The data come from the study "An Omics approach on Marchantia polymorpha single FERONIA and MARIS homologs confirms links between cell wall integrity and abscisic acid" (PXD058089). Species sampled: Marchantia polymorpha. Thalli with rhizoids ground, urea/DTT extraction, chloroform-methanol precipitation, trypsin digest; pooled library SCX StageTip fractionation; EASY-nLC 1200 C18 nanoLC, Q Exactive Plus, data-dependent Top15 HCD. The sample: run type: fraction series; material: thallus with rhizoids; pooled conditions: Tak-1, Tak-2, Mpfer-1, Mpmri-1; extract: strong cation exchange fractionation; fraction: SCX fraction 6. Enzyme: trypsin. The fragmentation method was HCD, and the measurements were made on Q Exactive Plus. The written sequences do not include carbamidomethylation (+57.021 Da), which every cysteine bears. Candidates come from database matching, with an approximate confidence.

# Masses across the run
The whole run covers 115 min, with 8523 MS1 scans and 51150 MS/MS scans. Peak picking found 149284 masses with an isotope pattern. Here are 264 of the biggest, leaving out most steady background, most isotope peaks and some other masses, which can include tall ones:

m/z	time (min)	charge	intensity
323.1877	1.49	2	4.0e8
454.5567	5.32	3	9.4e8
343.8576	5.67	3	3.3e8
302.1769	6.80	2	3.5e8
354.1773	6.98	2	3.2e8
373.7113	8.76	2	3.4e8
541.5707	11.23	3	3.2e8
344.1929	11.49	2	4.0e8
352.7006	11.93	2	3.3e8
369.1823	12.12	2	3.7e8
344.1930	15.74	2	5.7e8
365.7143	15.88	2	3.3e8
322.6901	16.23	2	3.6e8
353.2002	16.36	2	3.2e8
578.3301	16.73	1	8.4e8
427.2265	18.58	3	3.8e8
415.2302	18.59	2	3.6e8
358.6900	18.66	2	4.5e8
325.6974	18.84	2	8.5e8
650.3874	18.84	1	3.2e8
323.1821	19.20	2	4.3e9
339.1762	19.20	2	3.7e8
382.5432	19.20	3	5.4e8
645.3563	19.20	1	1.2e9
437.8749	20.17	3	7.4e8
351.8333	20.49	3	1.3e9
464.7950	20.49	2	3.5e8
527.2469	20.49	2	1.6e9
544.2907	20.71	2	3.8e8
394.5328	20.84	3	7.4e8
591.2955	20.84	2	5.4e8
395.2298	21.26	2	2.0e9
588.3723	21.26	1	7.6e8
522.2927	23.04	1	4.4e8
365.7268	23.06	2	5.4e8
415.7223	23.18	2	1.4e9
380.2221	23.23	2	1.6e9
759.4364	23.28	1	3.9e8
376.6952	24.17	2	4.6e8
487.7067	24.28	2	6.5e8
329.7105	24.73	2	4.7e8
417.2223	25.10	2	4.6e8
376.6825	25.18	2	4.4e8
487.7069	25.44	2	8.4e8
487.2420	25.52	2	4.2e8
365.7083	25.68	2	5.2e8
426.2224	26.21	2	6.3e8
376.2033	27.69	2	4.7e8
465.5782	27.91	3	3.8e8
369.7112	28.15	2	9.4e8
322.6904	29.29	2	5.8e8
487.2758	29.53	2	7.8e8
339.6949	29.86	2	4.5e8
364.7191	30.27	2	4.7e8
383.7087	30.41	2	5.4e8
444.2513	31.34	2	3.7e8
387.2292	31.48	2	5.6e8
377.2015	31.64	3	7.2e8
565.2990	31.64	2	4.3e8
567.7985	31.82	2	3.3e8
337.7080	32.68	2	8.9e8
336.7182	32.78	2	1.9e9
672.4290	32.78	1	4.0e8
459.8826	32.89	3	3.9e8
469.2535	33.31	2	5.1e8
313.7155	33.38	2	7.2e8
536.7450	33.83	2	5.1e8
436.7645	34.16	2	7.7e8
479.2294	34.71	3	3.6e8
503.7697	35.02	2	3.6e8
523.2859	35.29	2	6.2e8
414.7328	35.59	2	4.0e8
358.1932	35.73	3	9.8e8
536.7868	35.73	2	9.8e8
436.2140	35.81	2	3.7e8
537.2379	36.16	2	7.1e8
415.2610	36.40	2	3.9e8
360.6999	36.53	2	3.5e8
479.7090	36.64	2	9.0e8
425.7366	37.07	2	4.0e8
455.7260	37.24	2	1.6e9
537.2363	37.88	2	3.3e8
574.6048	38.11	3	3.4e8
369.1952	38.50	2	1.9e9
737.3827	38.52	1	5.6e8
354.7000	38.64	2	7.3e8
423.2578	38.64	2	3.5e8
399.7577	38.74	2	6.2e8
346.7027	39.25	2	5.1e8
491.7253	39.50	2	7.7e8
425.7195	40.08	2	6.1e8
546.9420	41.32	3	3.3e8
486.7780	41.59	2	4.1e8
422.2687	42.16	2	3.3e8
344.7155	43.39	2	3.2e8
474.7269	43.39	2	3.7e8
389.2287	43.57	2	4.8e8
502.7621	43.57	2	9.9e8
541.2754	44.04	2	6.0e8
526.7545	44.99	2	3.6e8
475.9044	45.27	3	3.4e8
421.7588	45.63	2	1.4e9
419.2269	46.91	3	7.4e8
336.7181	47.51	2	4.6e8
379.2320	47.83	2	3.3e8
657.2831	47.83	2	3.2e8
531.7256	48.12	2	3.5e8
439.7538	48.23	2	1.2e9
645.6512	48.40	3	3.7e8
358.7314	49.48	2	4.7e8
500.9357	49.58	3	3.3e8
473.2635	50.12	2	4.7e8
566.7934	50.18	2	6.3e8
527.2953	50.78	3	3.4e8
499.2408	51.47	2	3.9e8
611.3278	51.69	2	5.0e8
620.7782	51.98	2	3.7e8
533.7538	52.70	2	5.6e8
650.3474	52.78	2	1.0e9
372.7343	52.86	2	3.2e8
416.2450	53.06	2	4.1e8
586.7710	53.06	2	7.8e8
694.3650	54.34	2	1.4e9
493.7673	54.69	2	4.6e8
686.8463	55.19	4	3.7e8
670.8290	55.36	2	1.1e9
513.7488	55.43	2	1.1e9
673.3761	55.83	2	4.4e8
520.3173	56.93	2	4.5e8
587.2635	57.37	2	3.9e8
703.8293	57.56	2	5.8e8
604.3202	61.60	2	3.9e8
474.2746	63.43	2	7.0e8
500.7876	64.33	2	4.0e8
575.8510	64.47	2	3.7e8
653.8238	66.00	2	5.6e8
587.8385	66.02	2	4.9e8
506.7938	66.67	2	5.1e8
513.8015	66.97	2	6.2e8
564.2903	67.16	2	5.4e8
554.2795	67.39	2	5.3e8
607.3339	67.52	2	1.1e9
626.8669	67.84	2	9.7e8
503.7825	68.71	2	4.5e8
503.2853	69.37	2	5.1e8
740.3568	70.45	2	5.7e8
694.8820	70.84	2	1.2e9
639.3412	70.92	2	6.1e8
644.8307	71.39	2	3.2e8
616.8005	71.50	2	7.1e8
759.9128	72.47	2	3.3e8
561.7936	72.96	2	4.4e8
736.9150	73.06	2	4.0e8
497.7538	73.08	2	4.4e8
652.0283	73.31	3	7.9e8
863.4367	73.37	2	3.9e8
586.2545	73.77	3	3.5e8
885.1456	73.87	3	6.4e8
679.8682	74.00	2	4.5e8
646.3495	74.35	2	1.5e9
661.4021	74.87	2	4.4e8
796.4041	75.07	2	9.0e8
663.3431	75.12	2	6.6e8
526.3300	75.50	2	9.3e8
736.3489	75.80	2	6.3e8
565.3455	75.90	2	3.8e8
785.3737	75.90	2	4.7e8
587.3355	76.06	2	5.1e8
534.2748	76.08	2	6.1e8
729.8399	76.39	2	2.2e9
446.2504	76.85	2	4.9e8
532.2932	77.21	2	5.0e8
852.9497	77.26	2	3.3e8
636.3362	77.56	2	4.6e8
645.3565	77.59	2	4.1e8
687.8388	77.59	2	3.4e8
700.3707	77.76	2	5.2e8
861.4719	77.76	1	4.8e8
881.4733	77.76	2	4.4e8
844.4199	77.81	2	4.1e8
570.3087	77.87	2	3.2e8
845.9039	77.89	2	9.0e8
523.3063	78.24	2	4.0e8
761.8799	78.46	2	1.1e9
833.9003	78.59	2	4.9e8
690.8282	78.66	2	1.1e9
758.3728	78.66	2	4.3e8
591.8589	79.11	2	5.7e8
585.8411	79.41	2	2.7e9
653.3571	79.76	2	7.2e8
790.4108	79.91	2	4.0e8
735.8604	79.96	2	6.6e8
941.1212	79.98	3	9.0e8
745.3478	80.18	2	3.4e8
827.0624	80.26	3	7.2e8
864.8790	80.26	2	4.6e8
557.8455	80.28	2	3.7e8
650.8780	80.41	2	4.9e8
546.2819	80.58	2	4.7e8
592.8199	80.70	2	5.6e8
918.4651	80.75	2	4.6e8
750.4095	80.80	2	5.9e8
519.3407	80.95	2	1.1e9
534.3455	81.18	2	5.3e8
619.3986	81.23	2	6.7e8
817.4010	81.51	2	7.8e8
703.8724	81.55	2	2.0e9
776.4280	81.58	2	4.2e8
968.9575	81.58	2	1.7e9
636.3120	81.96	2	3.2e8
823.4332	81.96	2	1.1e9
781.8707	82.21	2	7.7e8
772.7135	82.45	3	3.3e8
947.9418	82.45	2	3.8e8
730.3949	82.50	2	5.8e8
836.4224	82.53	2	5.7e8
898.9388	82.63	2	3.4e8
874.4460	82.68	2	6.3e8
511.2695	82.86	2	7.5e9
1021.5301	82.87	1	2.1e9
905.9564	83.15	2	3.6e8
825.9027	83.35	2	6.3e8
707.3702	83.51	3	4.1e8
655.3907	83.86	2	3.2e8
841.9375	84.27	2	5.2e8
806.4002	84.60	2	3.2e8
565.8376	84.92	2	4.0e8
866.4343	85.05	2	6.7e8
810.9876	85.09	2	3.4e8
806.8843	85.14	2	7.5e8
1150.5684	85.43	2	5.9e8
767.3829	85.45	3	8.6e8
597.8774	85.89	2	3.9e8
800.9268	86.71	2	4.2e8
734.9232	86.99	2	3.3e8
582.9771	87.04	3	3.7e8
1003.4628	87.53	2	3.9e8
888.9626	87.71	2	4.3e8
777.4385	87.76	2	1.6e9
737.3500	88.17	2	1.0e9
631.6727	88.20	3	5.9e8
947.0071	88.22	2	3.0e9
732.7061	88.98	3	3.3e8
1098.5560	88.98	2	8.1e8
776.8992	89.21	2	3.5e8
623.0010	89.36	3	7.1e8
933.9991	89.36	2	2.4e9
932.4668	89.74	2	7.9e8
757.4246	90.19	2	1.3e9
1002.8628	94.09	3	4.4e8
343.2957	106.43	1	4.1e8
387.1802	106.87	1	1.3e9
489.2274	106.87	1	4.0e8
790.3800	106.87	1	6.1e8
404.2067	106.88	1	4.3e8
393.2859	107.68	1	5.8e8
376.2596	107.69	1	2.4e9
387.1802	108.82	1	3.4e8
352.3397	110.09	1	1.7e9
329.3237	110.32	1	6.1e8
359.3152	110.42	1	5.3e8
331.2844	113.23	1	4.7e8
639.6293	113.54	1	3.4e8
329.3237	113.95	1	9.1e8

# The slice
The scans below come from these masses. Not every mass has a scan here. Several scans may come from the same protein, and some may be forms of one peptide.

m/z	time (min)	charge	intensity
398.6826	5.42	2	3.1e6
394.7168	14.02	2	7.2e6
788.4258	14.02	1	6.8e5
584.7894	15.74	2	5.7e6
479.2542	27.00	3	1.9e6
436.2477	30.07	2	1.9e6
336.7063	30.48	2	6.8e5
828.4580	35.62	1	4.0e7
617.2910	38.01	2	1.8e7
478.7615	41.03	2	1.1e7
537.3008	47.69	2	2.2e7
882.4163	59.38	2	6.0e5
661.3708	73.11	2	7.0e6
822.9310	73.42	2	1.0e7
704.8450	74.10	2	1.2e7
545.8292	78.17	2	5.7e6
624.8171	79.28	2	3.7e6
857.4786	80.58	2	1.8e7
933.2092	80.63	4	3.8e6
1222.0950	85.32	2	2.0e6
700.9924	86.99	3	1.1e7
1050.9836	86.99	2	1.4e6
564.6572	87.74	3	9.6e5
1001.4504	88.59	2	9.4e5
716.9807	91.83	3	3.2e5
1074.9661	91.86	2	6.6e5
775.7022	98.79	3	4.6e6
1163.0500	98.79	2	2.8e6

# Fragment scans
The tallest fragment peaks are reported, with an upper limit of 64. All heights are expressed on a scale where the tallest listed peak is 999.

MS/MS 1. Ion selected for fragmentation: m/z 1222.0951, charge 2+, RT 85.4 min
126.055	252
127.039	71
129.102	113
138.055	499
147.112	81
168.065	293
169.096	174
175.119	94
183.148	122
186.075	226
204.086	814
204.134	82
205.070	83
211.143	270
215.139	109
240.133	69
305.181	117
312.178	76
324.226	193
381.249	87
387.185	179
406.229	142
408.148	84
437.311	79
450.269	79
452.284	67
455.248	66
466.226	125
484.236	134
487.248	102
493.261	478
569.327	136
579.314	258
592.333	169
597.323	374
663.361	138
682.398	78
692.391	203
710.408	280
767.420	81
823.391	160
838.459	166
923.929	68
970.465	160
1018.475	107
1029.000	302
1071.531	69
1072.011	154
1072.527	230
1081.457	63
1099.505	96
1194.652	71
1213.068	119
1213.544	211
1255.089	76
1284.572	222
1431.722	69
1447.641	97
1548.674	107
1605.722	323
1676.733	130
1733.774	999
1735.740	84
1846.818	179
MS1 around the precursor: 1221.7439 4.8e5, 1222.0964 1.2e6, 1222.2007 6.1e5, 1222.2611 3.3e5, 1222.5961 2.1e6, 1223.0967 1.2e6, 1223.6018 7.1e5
Top hit: IGDTPLIGAGTYANEFCAVSTTGK, probability 99%
Annotation: y1 = 147.112, y2 = 204.134, y3 = 305.181, y4 = 406.229, y5 = 493.261, y6 = 592.333, y7 = 663.361, y8 = 823.391, y9 = 970.465, y10 = 1099.505, y11 = 1213.544, y12 = 1284.572, y13 = 1447.641, y14 = 1548.674, y15 = 1605.722, y16 = 1676.733, y17 = 1733.774, y18 2+ = 923.929, y20 2+ = 1029.000, b4 = 387.185, b5 = 484.236, b6 = 597.323, b7 = 710.408, b8 = 767.420, b9 = 838.459, y1-H2O = 129.102, b5-H2O = 466.226, b6-H2O = 579.314, b7-H2O = 692.391, a6 = 569.327, prec-H2O 2+ = 1213.068, internal PL-CO = 183.148, internal PL = 211.143, internal PLI = 324.226, internal PLIG = 381.249, internal PLIGA = 452.284

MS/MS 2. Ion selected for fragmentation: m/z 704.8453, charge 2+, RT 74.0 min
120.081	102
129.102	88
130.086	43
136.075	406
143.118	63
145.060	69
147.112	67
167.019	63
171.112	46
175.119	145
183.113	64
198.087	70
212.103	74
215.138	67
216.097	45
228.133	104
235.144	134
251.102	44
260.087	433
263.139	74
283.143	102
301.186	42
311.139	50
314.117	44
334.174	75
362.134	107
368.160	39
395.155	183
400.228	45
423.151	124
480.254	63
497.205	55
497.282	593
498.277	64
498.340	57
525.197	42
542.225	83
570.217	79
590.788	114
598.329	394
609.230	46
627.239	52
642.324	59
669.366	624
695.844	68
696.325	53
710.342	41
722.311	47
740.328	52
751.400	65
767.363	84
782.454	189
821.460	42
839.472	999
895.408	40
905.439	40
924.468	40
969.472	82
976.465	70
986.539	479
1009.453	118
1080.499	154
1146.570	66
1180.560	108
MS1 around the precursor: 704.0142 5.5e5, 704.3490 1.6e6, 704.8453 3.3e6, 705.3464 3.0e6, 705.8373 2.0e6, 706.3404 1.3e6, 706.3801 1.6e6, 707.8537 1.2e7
Top hit: SGDYFGLATPGPAR, probability 99%
Annotation: y1 = 175.119, y4 = 400.228, y5 = 497.282, y6 = 598.329, y7 = 669.366, y8 = 782.454, y9 = 839.472, y10 = 986.539, b2 = 145.060, b3 = 260.087, b4 = 423.151, b5 = 570.217, b6 = 627.239, b7 = 740.328, b10 = 1009.453, y5-NH3 = 480.254, y9-H2O = 821.460, b6-H2O = 609.230, b7-H2O = 722.311, a4 = 395.155, a5 = 542.225, prec-H2O 2+ = 695.844, prec-NH3 2+ = 696.325, internal GL-CO = 143.118, internal GL = 171.112, internal YF-CO = 283.143, internal YF = 311.139, internal YFG = 368.160, Imm-F = 120.081, Imm-Y = 136.075

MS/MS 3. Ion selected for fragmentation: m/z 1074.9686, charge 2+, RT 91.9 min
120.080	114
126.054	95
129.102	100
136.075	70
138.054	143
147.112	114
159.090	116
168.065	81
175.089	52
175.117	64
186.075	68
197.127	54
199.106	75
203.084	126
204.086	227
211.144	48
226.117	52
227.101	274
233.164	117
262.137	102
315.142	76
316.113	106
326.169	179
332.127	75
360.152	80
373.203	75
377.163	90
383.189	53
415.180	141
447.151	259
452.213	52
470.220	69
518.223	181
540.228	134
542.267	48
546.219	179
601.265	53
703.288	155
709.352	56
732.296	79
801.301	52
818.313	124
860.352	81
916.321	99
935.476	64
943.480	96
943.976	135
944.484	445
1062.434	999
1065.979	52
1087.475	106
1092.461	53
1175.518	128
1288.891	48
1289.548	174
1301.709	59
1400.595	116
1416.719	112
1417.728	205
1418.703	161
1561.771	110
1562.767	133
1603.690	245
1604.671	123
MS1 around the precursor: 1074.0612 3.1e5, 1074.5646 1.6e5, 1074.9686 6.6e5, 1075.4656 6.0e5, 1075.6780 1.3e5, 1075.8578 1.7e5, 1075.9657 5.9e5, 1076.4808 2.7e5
Top hit: MAEDVWQNLPFDYYDDK, probability 99%
Annotation: y1 = 147.112, y2 = 262.137, y3 = 377.163, y4 = 540.228, y5 = 703.288, y6 = 818.313, y8 = 1062.434, y9 = 1175.518, y10 = 1289.548, y12 = 1603.690, b2 = 203.084, b3 = 332.127, b4 = 447.151, b5 = 546.219, b6 = 732.296, b7 = 860.352, b9 = 1087.475, y1-H2O = 129.102, y11-NH3 = 1400.595, a2 = 175.089, a5 = 518.223, internal LP = 211.144, internal WQ = 315.142, internal AED = 316.113, internal PFD = 360.152, internal AEDV = 415.180, internal WQNL = 542.267, internal PFDYYD = 801.301, Imm-F = 120.080, Imm-Y = 136.075, Imm-W = 159.090

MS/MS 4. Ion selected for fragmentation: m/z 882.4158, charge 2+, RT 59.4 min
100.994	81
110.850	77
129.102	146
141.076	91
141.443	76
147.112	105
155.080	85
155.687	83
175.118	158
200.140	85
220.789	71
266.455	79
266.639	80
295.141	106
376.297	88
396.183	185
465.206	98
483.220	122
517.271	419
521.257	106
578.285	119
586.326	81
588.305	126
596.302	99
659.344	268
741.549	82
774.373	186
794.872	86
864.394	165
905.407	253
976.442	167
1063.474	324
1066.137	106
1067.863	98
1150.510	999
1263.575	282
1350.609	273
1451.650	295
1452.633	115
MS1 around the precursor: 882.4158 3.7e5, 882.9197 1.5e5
Top hit: GPGTTSISSAMDAAPSSAR, probability 99%
Annotation: y1 = 175.118, y5 = 517.271, y6 = 588.305, y7 = 659.344, y8 = 774.373, y9 = 905.407, y10 = 976.442, y11 = 1063.474, y12 = 1150.510, y13 = 1263.575, y14 = 1350.609, y15 = 1451.650, b2 = 155.080, b4-H2O = 295.141, b5-H2O = 396.183, b6-H2O = 483.220, b7-H2O = 596.302

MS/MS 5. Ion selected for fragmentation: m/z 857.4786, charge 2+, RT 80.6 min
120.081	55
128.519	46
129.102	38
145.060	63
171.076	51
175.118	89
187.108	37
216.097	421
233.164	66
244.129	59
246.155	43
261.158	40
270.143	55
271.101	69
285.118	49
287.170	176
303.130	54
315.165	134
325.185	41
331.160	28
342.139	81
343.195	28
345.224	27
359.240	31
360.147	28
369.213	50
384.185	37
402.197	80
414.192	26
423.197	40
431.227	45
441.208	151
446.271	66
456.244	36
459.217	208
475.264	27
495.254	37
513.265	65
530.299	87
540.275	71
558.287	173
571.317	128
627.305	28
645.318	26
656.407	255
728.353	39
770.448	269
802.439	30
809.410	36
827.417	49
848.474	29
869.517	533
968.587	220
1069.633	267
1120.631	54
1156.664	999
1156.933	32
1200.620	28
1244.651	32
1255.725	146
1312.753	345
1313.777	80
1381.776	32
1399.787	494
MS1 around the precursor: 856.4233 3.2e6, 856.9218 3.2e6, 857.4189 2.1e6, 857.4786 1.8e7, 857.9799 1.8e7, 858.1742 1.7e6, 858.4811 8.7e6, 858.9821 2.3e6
Top hit: SGAVSGVSTVVNPISLAR, probability 99%
Annotation: y1 = 175.118, y2 = 246.155, y3 = 359.240, y4 = 446.271, y6 = 656.407, y7 = 770.448, y8 = 869.517, y9 = 968.587, y10 = 1069.633, y11 = 1156.664, y12 = 1255.725, y13 = 1312.753, y14 = 1399.787, b2 = 145.060, b3 = 216.097, b4 = 315.165, b5 = 402.197, b6 = 459.217, b7 = 558.287, b8 = 645.318, y14-H2O = 1381.776, b5-H2O = 384.185, b6-H2O = 441.208, b7-H2O = 540.275, b8-H2O = 627.305, b9-H2O = 728.353, b10-H2O = 827.417, a4 = 287.170, a6 = 431.227, prec-H2O 2+ = 848.474, internal VS = 187.108, internal VSG = 244.129, internal NPI = 325.185, internal SGVS = 331.160, internal VSGV = 343.195

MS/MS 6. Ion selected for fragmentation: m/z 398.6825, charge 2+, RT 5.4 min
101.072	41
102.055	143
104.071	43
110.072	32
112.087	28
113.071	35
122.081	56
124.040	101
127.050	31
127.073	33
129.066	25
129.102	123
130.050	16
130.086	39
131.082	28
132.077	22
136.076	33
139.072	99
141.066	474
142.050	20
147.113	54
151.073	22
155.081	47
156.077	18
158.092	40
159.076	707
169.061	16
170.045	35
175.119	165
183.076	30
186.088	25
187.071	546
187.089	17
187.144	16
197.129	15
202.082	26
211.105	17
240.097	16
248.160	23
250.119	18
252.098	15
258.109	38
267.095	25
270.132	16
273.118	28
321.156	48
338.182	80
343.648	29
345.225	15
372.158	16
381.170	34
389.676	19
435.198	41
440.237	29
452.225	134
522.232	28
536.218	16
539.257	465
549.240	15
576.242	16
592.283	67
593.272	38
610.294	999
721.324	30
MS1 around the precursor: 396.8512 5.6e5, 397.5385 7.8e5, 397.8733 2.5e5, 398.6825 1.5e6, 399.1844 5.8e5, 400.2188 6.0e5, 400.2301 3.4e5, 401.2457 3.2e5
Top hit: GEASNYR, probability 99%
Annotation: y1 = 175.119, y2 = 338.182, y3 = 452.225, y4 = 539.257, y4 2+ = 270.132, y5 = 610.294, b2 = 187.071, b3 = 258.109, y1-NH3 = 158.092, y2-NH3 = 321.156, y3-NH3 = 435.198, y4-NH3 = 522.232, y5-H2O = 592.283, y5-NH3 = 593.272, y6-H2O = 721.324, b2-H2O = 169.061, b3-H2O = 240.097, a2 = 159.076, prec-H2O 2+ = 389.676, internal SN = 202.082, internal ASN = 273.118, Imm-E = 102.055, Imm-R-NH3 = 112.087, Imm-Y = 136.076

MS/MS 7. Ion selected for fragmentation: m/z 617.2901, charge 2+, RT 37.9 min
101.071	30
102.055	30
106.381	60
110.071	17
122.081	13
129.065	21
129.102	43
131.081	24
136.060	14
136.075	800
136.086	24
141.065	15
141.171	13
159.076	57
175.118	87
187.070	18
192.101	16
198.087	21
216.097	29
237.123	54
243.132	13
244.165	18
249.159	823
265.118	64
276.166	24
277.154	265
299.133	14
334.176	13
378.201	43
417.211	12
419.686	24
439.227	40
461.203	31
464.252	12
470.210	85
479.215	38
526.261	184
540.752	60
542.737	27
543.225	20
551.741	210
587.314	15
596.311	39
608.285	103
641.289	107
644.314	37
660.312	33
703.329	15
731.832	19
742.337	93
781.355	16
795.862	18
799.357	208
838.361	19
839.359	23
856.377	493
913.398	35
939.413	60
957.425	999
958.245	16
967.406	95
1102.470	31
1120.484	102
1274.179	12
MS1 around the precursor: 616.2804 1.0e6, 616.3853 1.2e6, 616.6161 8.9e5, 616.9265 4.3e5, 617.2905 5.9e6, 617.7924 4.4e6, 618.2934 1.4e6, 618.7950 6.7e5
Top hit: LYTGGTDSYTR, probability 99%
Annotation: y1 = 175.118, y2 = 276.166, y3 = 439.227, y4 = 526.261, y5 = 641.289, y6 = 742.337, y7 = 799.357, y8 = 856.377, y9 = 957.425, y9 2+ = 479.215, y10 = 1120.484, b2 = 277.154, b3 = 378.201, y8-H2O = 838.361, y8-H2O 2+ = 419.686, y9-H2O = 939.413, y9-H2O 2+ = 470.210, y10-H2O = 1102.470, y10-H2O 2+ = 551.741, b4-H2O = 417.211, a2 = 249.159, prec-H2O 2+ = 608.285, internal TG-CO = 131.081, internal TG-H2O = 141.065, internal TG = 159.076, internal TGG-H2O = 198.087, internal TGG = 216.097, internal YT-CO = 237.123, internal YT = 265.118, Imm-Y = 136.075

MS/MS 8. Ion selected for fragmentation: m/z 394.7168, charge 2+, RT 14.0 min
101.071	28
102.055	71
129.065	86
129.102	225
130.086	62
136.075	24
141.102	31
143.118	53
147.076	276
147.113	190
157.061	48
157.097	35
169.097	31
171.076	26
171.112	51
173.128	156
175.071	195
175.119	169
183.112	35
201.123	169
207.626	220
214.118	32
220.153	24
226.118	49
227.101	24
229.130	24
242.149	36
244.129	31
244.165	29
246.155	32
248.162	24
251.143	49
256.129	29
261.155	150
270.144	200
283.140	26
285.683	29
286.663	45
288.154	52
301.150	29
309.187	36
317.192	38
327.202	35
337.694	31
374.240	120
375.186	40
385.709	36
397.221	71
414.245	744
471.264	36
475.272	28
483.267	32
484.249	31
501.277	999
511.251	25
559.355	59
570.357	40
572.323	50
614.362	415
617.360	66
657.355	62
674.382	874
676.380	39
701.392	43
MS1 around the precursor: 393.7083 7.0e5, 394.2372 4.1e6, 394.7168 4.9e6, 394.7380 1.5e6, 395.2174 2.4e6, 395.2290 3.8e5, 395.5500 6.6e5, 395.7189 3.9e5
Top hit: SSISPAAR, probability 99%
Annotation: y1 = 175.119, y2 = 246.155, y3 = 317.192, y4 = 414.245, y4 2+ = 207.626, y5 = 501.277, y5 2+ = 251.143, y6 = 614.362, y7 = 701.392, b2 = 175.071, b3 = 288.154, b4 = 375.186, y2-NH3 = 229.130, y4-NH3 = 397.221, y5-H2O = 483.267, y5-NH3 = 484.249, b2-H2O = 157.061, b3-H2O = 270.144, a2 = 147.076, prec-H2O 2+ = 385.709, internal PA-CO = 141.102, internal PA = 169.097, internal SI-CO = 173.128, internal SI-H2O = 183.112, internal SI = 201.123, internal SPA = 256.129

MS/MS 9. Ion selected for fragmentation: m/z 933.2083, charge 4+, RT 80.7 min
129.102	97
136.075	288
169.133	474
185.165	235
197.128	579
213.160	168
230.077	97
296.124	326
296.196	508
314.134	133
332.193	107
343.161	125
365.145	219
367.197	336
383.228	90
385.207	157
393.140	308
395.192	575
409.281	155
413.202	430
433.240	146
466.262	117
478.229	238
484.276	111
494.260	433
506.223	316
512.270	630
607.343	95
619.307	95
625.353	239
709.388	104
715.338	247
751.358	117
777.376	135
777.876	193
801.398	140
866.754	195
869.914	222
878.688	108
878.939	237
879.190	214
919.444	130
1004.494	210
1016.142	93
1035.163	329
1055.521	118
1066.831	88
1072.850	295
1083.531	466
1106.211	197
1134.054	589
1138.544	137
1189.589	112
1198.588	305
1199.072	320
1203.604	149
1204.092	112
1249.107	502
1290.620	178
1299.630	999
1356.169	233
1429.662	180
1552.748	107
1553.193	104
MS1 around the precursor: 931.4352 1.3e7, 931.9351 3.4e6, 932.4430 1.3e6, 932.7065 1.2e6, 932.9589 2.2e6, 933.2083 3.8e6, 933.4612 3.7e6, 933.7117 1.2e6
Top hit: ESPVVIGGDYITTETGTGLVHTAPGHGQEDYITGQK selected as M+2, probability 99%
Annotation: y3 = 332.193, y4 = 433.240, y6 = 709.388, y10 = 1138.544, y13 = 1429.662, y13 2+ = 715.338, y16 2+ = 869.914, y17 2+ = 919.444, y19 2+ = 1004.494, y21 2+ = 1083.531, y22 2+ = 1134.054, y24 2+ = 1249.107, y25 2+ = 1299.630, y25 3+ = 866.754, y26 2+ = 1356.169, y29 3+ = 1016.142, y30 3+ = 1035.163, y31 3+ = 1072.850, y34 4+ = 878.688, b3 = 314.134, b4 = 413.202, b5 = 512.270, b6 = 625.353, b24 2+ = 1198.588, y1-H2O = 129.102, y25-H2O 2+ = 1290.620, b3-H2O = 296.124, b4-H2O = 395.192, b5-H2O = 494.260, b6-H2O = 607.343, b24-H2O 2+ = 1189.589, a4 = 385.207, a5 = 484.276, internal PV-CO = 169.133, internal VI-CO = 185.165, internal PV = 197.128, internal VI = 213.160, internal GGD = 230.077, internal PVV = 296.196, internal IGGD = 343.161, internal SPVV = 383.228, internal GGDY = 393.140, internal PVVI = 409.281, Imm-Y = 136.075, y34 4+ 13C = 878.939, y34 4+ 13C2 = 879.190

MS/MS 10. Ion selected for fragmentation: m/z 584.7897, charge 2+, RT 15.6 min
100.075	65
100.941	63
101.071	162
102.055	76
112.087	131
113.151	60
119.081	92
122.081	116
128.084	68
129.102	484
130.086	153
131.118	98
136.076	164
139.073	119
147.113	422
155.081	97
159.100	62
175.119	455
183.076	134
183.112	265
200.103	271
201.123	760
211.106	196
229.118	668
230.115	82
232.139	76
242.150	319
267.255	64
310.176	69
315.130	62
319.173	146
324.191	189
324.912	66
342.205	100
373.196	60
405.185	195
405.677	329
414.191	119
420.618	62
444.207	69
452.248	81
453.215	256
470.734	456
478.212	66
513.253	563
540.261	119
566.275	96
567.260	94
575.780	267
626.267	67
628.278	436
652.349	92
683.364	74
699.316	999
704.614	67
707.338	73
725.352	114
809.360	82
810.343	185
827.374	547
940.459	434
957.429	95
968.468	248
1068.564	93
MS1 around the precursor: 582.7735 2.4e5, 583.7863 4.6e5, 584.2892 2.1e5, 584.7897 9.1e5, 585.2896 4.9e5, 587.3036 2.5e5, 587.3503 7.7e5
Top hit: EVLQADGHSGR, probability 99%
Annotation: y1 = 175.119, y2 = 232.139, y3 = 319.173, y5 = 513.253, y6 = 628.278, y7 = 699.316, y8 = 827.374, y8 2+ = 414.191, y9 = 940.459, y9 2+ = 470.734, b2 = 229.118, b3 = 342.205, y8-H2O = 809.360, y8-NH3 = 810.343, y8-H2O 2+ = 405.185, y8-NH3 2+ = 405.677, b2-H2O = 211.106, b3-H2O = 324.191, b4-H2O = 452.248, a1 = 102.055, a2 = 201.123, prec-H2O 2+ = 575.780, internal QA = 200.103, internal LQ = 242.150, internal QAD = 315.130, Imm-Q = 101.071, Imm-R-NH3 = 112.087

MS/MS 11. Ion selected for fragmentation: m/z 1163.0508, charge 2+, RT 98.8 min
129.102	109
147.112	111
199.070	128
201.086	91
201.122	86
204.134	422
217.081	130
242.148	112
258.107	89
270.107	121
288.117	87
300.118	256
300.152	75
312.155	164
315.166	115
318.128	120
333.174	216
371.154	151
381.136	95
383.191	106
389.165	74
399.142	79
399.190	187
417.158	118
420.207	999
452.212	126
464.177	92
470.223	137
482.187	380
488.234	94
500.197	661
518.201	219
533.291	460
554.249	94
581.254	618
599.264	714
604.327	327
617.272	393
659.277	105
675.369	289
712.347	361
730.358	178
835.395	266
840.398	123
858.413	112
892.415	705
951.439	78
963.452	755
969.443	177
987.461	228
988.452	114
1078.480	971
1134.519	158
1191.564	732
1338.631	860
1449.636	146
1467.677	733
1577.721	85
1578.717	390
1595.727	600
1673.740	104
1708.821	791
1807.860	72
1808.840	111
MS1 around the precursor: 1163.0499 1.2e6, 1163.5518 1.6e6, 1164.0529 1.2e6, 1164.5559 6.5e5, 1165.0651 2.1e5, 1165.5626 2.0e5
Top hit: EASETVLQEFLDAGCAALSEGK, probability 99%
Annotation: y1 = 147.112, y2 = 204.134, y3 = 333.174, y4 = 420.207, y5 = 533.291, y6 = 604.327, y7 = 675.369, y8 = 835.395, y9 = 892.415, y10 = 963.452, y11 = 1078.480, y12 = 1191.564, y13 = 1338.631, y14 = 1467.677, y15 = 1595.727, y16 = 1708.821, y17 = 1807.860, b2 = 201.086, b3 = 288.117, b4 = 417.158, b5 = 518.201, b6 = 617.272, b7 = 730.358, b8 = 858.413, b9 = 987.461, b10 = 1134.519, y1-H2O = 129.102, y3-H2O = 315.166, y15-H2O = 1577.721, y15-NH3 = 1578.717, b3-H2O = 270.107, b5-H2O = 500.197, b6-H2O = 599.264, b7-H2O = 712.347, b8-H2O = 840.398, b9-H2O = 969.443, a4 = 389.165, internal SE-H2O = 199.070, internal TV = 201.122, internal SE = 217.081, internal LQ = 242.148, internal QE = 258.107, internal SET-H2O = 300.118, internal LDA = 300.152, internal SET = 318.128

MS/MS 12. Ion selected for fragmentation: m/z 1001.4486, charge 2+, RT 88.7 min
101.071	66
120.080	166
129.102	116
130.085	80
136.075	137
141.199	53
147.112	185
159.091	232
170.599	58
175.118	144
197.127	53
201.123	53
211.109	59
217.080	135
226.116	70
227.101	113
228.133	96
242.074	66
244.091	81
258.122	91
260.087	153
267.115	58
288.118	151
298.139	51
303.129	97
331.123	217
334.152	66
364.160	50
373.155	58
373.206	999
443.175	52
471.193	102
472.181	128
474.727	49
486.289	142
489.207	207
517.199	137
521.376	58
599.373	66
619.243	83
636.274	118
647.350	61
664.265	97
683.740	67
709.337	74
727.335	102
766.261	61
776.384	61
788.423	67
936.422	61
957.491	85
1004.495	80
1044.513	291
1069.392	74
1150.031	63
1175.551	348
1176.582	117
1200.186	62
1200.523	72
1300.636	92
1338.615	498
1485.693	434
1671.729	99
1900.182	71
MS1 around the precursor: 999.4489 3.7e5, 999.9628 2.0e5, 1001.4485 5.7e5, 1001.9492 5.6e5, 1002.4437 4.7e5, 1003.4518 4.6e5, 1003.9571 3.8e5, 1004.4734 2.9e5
Top hit: GSDAWFYMSNEDLLPEK, probability 99%
Annotation: y1 = 147.112, y3 = 373.206, y4 = 486.289, y5 = 599.373, y8 = 957.491, y9 = 1044.513, y10 = 1175.551, y11 = 1338.615, y12 = 1485.693, b3 = 260.087, b4 = 331.123, b5 = 517.199, b6 = 664.265, y1-H2O = 129.102, y1-NH3 = 130.085, b3-H2O = 242.074, a4 = 303.129, a5 = 489.207, a6 = 636.274, internal PE = 227.101, internal NE = 244.091, internal AW = 258.122, internal WF = 334.152, Imm-F = 120.080, Imm-Y = 136.075, Imm-W = 159.091

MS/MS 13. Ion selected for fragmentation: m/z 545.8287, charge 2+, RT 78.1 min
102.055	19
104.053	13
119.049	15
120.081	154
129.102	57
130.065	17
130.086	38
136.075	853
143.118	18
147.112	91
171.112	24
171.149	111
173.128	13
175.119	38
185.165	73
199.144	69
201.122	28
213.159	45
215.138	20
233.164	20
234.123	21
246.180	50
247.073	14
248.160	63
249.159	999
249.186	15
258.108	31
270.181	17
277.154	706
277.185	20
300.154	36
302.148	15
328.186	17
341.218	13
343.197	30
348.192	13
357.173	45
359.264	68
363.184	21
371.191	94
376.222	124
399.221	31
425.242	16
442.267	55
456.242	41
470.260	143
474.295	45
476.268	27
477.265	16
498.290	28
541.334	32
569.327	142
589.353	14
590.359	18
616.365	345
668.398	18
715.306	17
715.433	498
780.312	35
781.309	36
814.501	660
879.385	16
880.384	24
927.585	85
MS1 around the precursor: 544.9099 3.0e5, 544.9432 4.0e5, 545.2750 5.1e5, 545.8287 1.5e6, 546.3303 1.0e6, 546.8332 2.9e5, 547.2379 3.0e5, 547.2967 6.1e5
Top hit: YLVVAADLVK, probability 99%
Annotation: y1 = 147.112, y2 = 246.180, y3 = 359.264, y4 = 474.295, y6 = 616.365, y7 = 715.433, y8 = 814.501, y9 = 927.585, b2 = 277.154, b3 = 376.222, y1-H2O = 129.102, y1-NH3 = 130.086, a2 = 249.159, internal VA-CO = 143.118, internal VA = 171.112, internal VV-CO = 171.149, internal LV-CO = 185.165, internal VV = 199.144, internal LV = 213.159, internal AAD = 258.108, internal VVA = 270.181, internal ADL = 300.154, internal DLV = 328.186, internal VVAA = 341.218, internal VAAD = 357.173, internal AADL = 371.191, internal ADLV = 399.221, Imm-Y = 136.075

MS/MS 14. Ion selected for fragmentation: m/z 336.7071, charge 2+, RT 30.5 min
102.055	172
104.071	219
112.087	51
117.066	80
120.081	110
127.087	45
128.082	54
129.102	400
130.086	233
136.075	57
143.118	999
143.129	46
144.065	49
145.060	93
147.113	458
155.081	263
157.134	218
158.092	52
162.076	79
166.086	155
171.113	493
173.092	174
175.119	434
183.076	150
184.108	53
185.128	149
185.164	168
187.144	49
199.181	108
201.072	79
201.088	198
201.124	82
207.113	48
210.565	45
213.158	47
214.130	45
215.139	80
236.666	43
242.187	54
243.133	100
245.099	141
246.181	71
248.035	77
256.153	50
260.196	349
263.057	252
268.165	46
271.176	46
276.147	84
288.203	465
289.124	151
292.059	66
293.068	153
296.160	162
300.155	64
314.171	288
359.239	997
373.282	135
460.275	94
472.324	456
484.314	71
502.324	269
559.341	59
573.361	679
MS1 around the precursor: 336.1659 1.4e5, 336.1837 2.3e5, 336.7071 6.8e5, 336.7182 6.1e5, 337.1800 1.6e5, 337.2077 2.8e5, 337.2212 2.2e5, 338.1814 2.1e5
Top hit: unknown

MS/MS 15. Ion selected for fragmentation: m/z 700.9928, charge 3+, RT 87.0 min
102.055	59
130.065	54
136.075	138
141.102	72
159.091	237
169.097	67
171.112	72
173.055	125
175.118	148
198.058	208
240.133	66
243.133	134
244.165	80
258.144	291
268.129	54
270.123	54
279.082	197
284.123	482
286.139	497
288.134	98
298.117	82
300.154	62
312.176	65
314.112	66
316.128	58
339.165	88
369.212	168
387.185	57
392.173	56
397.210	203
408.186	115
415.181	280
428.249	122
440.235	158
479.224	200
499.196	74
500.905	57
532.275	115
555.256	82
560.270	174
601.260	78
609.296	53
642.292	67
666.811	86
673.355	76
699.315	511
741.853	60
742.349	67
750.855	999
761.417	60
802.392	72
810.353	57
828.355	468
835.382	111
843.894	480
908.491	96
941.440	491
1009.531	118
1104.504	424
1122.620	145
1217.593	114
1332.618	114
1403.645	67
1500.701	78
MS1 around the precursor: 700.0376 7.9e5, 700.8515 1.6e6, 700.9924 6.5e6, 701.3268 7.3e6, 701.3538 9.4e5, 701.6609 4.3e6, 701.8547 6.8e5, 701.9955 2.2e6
Top hit: DGLEWPADLYLEGSDQHR, probability 99%
Annotation: y1 = 175.118, y2 = 312.176, y3 = 440.235, y4 = 555.256, y5 = 642.292, y6 = 699.315, y7 = 828.355, y8 = 941.440, y9 = 1104.504, y10 = 1217.593, y10 2+ = 609.296, y11 = 1332.618, y11 2+ = 666.811, y12 = 1403.645, y13 = 1500.701, y13 2+ = 750.855, y14 2+ = 843.894, b2 = 173.055, b3 = 286.139, b4 = 415.181, b5 = 601.260, y7-H2O = 810.353, y13-H2O 2+ = 741.853, y13-NH3 2+ = 742.349, y14-NH3 2+ = 835.382, b3-H2O = 268.129, a3 = 258.144, a4 = 387.185, internal PA-CO = 141.102, internal PA = 169.097, internal GL = 171.112, internal LE = 243.133, internal PAD = 284.123, internal EW-CO = 288.134, internal EW-H2O = 298.117, internal GLE = 300.154, internal EW = 316.128, internal PADL = 397.210, internal PADLY = 560.270, internal PADLYL = 673.355, Imm-E = 102.055, Imm-Y = 136.075, Imm-W = 159.091
Likely interfering peptide: M(ox)MLTFSVFPSPK (2+), giving y2 = 244.165, b2 = 279.082, y4 = 428.249, y7 = 761.417, y8 = 908.491, y9 = 1009.531, y10 = 1122.620

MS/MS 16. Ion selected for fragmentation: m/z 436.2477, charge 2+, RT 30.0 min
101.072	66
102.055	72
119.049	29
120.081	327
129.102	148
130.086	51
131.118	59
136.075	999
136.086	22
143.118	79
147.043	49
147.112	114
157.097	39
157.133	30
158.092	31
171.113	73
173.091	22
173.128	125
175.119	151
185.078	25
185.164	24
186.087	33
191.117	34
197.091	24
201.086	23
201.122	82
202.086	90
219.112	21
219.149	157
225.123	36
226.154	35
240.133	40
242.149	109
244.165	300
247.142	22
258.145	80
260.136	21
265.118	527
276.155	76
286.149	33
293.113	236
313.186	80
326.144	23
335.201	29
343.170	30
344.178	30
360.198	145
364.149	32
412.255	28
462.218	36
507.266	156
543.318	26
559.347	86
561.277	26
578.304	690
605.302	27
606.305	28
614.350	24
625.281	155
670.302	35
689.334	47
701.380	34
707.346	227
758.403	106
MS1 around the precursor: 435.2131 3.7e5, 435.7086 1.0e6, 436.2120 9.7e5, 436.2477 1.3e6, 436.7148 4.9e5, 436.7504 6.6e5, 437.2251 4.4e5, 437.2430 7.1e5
Top hit: IGSALADPK, probability 90%
Annotation: y1 = 147.112, y2 = 244.165, y5 = 543.318, y6 = 614.350, y7 = 701.380, y8 = 758.403, b2 = 171.113, b3 = 258.145, y1-H2O = 129.102, y1-NH3 = 130.086, y2-H2O = 226.154, b3-H2O = 240.133, a2 = 143.118
Likely interfering peptide: YEAFGQR (2+), giving y1 = 175.119, b2 = 293.113, y3 = 360.198, b3 = 364.149, y4 = 507.266, y5 = 578.304, y6 = 707.346

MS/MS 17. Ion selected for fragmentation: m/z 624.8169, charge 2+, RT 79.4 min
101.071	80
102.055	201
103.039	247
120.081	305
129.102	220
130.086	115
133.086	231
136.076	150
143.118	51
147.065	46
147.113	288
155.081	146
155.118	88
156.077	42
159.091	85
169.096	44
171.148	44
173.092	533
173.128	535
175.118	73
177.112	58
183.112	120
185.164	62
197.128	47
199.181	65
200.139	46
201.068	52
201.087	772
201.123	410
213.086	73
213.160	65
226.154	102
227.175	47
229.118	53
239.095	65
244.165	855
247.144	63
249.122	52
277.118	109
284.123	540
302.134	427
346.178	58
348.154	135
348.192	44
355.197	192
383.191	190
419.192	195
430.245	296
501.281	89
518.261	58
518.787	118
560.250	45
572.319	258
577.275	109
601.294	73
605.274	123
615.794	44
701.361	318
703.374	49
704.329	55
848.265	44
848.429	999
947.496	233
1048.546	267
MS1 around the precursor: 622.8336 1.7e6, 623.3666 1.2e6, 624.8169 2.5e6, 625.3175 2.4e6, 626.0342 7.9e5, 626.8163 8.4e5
Top hit: AETVFEAAWPK, probability 99%
Annotation: y1 = 147.113, y2 = 244.165, y3 = 430.245, y4 = 501.281, y5 = 572.319, y6 = 701.361, y7 = 848.429, y8 = 947.496, y9 = 1048.546, b2 = 201.087, b3 = 302.134, y1-H2O = 129.102, y1-NH3 = 130.086, y2-H2O = 226.154, b3-H2O = 284.123, b4-H2O = 383.191, a2 = 173.092, internal TV-CO = 173.128, internal TV-H2O = 183.112, internal TV = 201.123, internal VF = 247.144, internal FE-CO = 249.122, internal FE = 277.118, internal FEA = 348.154, internal TVF = 348.192, internal FEAA = 419.192, Imm-E = 102.055, Imm-F = 120.081, Imm-W = 159.091

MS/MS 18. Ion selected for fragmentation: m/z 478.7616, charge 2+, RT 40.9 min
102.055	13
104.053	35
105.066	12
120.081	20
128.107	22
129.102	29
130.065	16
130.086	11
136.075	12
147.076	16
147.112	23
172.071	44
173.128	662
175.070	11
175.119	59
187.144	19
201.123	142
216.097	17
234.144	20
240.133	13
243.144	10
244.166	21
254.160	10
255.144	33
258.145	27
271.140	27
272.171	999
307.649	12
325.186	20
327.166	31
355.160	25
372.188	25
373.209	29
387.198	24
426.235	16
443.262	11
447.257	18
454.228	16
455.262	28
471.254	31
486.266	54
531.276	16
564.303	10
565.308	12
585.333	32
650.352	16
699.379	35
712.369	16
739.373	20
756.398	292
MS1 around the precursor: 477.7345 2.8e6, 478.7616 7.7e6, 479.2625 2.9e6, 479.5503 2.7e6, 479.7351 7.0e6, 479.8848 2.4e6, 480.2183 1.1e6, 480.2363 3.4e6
Top hit: SIGNVVDPR, probability 99%
Annotation: y1 = 175.119, y2 = 272.171, y3 = 387.198, y4 = 486.266, y5 = 585.333, y6 = 699.379, y7 = 756.398, b2 = 201.123, b3 = 258.145, b4 = 372.188, b5 = 471.254, y2-H2O = 254.160, y2-NH3 = 255.144, y7-NH3 = 739.373, y8-H2O 2+ = 426.235, b3-H2O = 240.133, b4-NH3 = 355.160, b5-NH3 = 454.228, a2 = 173.128, a5 = 443.262, internal GN = 172.071, internal GNV = 271.140

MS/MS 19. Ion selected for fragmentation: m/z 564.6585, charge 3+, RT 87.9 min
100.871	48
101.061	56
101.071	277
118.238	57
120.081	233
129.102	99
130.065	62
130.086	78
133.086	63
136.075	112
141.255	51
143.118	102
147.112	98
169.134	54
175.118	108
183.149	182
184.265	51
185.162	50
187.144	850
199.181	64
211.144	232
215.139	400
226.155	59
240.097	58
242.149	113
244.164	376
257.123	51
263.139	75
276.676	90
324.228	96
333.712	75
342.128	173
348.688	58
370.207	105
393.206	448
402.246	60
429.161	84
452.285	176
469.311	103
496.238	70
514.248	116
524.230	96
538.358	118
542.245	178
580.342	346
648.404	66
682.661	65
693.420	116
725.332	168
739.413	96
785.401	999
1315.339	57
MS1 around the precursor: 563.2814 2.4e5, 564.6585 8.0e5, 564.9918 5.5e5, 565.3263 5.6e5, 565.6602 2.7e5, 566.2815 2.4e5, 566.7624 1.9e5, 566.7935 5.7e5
Top hit: TLPLLQQLPEDSLPK, probability 90%
Annotation: y1 = 147.112, y2 = 244.164, y7 = 785.401, y7 2+ = 393.206, y13 2+ = 739.413, b2 = 215.139, b5 = 538.358, y1-H2O = 129.102, y1-NH3 = 130.086, y2-H2O = 226.155, b6-H2O = 648.404, a2 = 187.144, internal LP-CO = 183.149, internal LP = 211.144, internal LQ = 242.149, internal QQ = 257.123, internal LPL = 324.228, internal PED = 342.128, internal LQQ = 370.207, internal PEDS = 429.161, internal PLLQ = 452.285, internal PEDSL = 542.245, internal PLLQQ = 580.342, Imm-Q = 101.071

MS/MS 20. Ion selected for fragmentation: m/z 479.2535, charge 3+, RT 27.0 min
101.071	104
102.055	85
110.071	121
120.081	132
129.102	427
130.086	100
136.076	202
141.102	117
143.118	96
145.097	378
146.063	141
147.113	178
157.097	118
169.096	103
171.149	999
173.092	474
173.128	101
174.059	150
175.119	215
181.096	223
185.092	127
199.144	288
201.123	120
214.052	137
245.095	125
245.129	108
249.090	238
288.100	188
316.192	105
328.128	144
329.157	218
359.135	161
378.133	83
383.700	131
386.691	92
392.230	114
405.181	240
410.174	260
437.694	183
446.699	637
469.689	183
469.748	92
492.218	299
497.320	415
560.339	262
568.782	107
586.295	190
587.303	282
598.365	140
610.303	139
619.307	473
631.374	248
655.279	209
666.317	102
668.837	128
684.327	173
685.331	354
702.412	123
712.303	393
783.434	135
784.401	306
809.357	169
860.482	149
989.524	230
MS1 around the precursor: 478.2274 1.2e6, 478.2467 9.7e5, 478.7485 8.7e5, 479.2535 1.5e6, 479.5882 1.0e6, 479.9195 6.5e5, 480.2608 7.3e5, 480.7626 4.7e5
Top hit: VVTM(ox)EGTAAGDKLK, probability 99%
Annotation: y1 = 147.113, y5 = 560.339, y6 = 631.374, y6 2+ = 316.192, y7 = 702.412, y9 = 860.482, y10 = 989.524, y11 2+ = 568.782, y12 2+ = 619.307, y13 2+ = 668.837, b2 = 199.144, y1-H2O = 129.102, y1-NH3 = 130.086, y12-H2O 2+ = 610.303, a2 = 171.149, internal TM(ox)E = 378.133, Imm-E = 102.055

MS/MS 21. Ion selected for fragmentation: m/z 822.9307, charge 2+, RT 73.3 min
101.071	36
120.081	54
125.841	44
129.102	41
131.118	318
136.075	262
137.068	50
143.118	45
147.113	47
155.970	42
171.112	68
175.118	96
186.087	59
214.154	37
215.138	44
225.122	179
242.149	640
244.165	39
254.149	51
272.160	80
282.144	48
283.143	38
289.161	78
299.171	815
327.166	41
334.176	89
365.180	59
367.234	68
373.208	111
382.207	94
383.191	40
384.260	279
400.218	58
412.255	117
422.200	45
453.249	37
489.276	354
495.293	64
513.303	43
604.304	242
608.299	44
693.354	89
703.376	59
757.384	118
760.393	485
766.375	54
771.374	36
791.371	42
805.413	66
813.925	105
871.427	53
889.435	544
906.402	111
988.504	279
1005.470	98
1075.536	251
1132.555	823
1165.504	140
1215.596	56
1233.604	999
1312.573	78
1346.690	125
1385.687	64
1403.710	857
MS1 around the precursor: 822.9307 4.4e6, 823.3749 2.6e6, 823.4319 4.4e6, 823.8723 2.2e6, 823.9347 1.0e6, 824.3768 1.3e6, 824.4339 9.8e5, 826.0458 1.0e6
Top hit: LQGLTGSVEGVDSLNR, probability 99%
Annotation: y1 = 175.118, y2 = 289.161, y4 = 489.276, y5 = 604.304, y6 = 703.376, y7 = 760.393, y8 = 889.435, y9 = 988.504, y10 = 1075.536, y11 = 1132.555, y12 = 1233.604, y13 = 1346.690, y14 = 1403.710, b2 = 242.149, b3 = 299.171, b4 = 412.255, b5 = 513.303, y8-H2O = 871.427, y12-H2O = 1215.596, y12-H2O 2+ = 608.299, y14-H2O = 1385.687, y14-H2O 2+ = 693.354, y15-H2O 2+ = 757.384, b2-NH3 = 225.122, b3-NH3 = 282.144, b5-H2O = 495.293, a2 = 214.154, a4 = 384.260, prec-H2O 2+ = 813.925, internal QG = 186.087, internal LT = 215.138, internal GLT-H2O = 254.149, internal GLT = 272.160, internal QGLT = 400.218, Imm-Q = 101.071
Likely interfering peptide: LGYFCVDTDTTPEK (2+), giving y1 = 147.113, b2 = 171.112, b3 = 334.176, y3 = 373.208, y7 = 791.371, y8 = 906.402, y9 = 1005.470, y10 = 1165.504, y11 = 1312.573

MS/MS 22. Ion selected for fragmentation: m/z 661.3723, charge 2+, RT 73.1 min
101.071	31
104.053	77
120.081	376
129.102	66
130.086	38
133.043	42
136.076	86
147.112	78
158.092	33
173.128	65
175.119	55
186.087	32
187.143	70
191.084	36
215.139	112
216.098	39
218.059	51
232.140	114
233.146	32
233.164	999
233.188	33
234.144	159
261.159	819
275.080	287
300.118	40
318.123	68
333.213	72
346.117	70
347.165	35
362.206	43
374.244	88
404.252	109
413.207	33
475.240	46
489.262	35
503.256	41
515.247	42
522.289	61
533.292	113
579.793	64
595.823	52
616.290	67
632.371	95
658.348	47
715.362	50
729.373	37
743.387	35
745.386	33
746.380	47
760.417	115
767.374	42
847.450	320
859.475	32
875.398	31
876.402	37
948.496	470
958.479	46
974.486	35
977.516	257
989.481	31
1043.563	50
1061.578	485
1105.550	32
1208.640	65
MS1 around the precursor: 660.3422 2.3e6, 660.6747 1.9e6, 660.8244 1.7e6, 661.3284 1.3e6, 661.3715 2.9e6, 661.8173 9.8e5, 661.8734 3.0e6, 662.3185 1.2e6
Top hit: IFLTSQVEAVSK, probability 99%
Annotation: y1 = 147.112, y2 = 234.144, y3 = 333.213, y4 = 404.252, y5 = 533.292, y7 = 760.417, y8 = 847.450, y9 = 948.496, y10 = 1061.578, y11 = 1208.640, b2 = 261.159, b3 = 374.244, y1-H2O = 129.102, y1-NH3 = 130.086, y7-NH3 = 743.387, y10-H2O = 1043.563, y10-H2O 2+ = 522.289, y11-H2O 2+ = 595.823, a2 = 233.164, internal LT-CO = 187.143, internal LT = 215.139, internal SQ = 216.098, internal FLT = 362.206, Imm-Q = 101.071, Imm-F = 120.081

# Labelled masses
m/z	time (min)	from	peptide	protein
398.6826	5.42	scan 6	GEASNYR	isoleucine--tRNA ligase (A0A176WLX9)
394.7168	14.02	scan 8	SSISPAAR	beta-aspartyl-peptidase (A0A176WBQ3)
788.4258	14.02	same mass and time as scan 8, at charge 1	SSISPAAR	beta-aspartyl-peptidase (A0A176WBQ3)
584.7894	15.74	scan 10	EVLQADGHSGR	beta-aspartyl-peptidase (A0A176WBQ3)
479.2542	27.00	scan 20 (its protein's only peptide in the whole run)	VVTM(ox)EGTAAGDKLK	Uncharacterized protein (A0A176VVF1) (rests on one peptide)
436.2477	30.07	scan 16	IGSALADPK	isoleucine--tRNA ligase (A0A176WLX9)
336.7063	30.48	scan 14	no label	-
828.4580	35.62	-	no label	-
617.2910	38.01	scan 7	LYTGGTDSYTR	isoleucine--tRNA ligase (A0A176WLX9)
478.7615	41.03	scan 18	SIGNVVDPR	isoleucine--tRNA ligase (A0A176WLX9)
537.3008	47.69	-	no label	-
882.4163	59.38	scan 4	GPGTTSISSAMDAAPSSAR	Cyclic nucleotide-binding domain-containing protein (A0A176VY60)
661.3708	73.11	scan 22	IFLTSQVEAVSK	isoleucine--tRNA ligase (A0A176WLX9)
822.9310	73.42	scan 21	LQGLTGSVEGVDSLNR	isoleucine--tRNA ligase (A0A176WLX9)
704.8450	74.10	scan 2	SGDYFGLATPGPAR	Cyclic nucleotide-binding domain-containing protein (A0A176VY60)
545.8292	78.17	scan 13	YLVVAADLVK	isoleucine--tRNA ligase (A0A176WLX9)
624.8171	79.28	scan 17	AETVFEAAWPK	isoleucine--tRNA ligase (A0A176WLX9)
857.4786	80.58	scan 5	SGAVSGVSTVVNPISLAR	beta-aspartyl-peptidase (A0A176WBQ3)
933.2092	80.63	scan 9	ESPVVIGGDYITTETGTGLVHTAPGHGQEDYITGQK selected as M+2	isoleucine--tRNA ligase (A0A176WLX9)
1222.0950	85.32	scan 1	IGDTPLIGAGTYANEFCAVSTTGK	beta-aspartyl-peptidase (A0A176WBQ3)
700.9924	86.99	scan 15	DGLEWPADLYLEGSDQHR	isoleucine--tRNA ligase (A0A176WLX9)
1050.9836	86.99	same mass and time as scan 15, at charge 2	DGLEWPADLYLEGSDQHR	isoleucine--tRNA ligase (A0A176WLX9)
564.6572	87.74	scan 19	TLPLLQQLPEDSLPK	Cyclic nucleotide-binding domain-containing protein (A0A176VY60)
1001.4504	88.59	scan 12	GSDAWFYMSNEDLLPEK	isoleucine--tRNA ligase (A0A176WLX9)
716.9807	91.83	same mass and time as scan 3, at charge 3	MAEDVWQNLPFDYYDDK	isoleucine--tRNA ligase (A0A176WLX9)
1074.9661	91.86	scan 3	MAEDVWQNLPFDYYDDK	isoleucine--tRNA ligase (A0A176WLX9)
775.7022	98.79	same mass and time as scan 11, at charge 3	EASETVLQEFLDAGCAALSEGK	beta-aspartyl-peptidase (A0A176WBQ3)
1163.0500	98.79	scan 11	EASETVLQEFLDAGCAALSEGK	beta-aspartyl-peptidase (A0A176WBQ3)

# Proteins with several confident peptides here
- Scans 1, 5, 8, 10 and 11: 5 peptides of beta-aspartyl-peptidase (AXG93_1474s1070, A0A176WBQ3). These scans cover residues 17-46, 93-110, 179-189 and 241-264 of its 387 residues.
- Scans 2, 4 and 19: 3 peptides of Cyclic nucleotide-binding domain-containing protein (AXG93_4620s1370, A0A176VY60). These scans cover residues 48-66, 84-98 and 152-165 of its 525 residues.
- Scans 3, 6, 7, 9, 12, 13, 15, 16, 17, 18, 21 and 22: 12 peptides of isoleucine--tRNA ligase (AXG93_4689s1280, A0A176WLX9). These scans cover residues 885-893, 896-905, 939-974, 1127-1143, 1146-1152, 1176-1193, 1232-1240, 1369-1379, 1404-1420, 1424-1434 and 1494-1521 of its 1789 residues.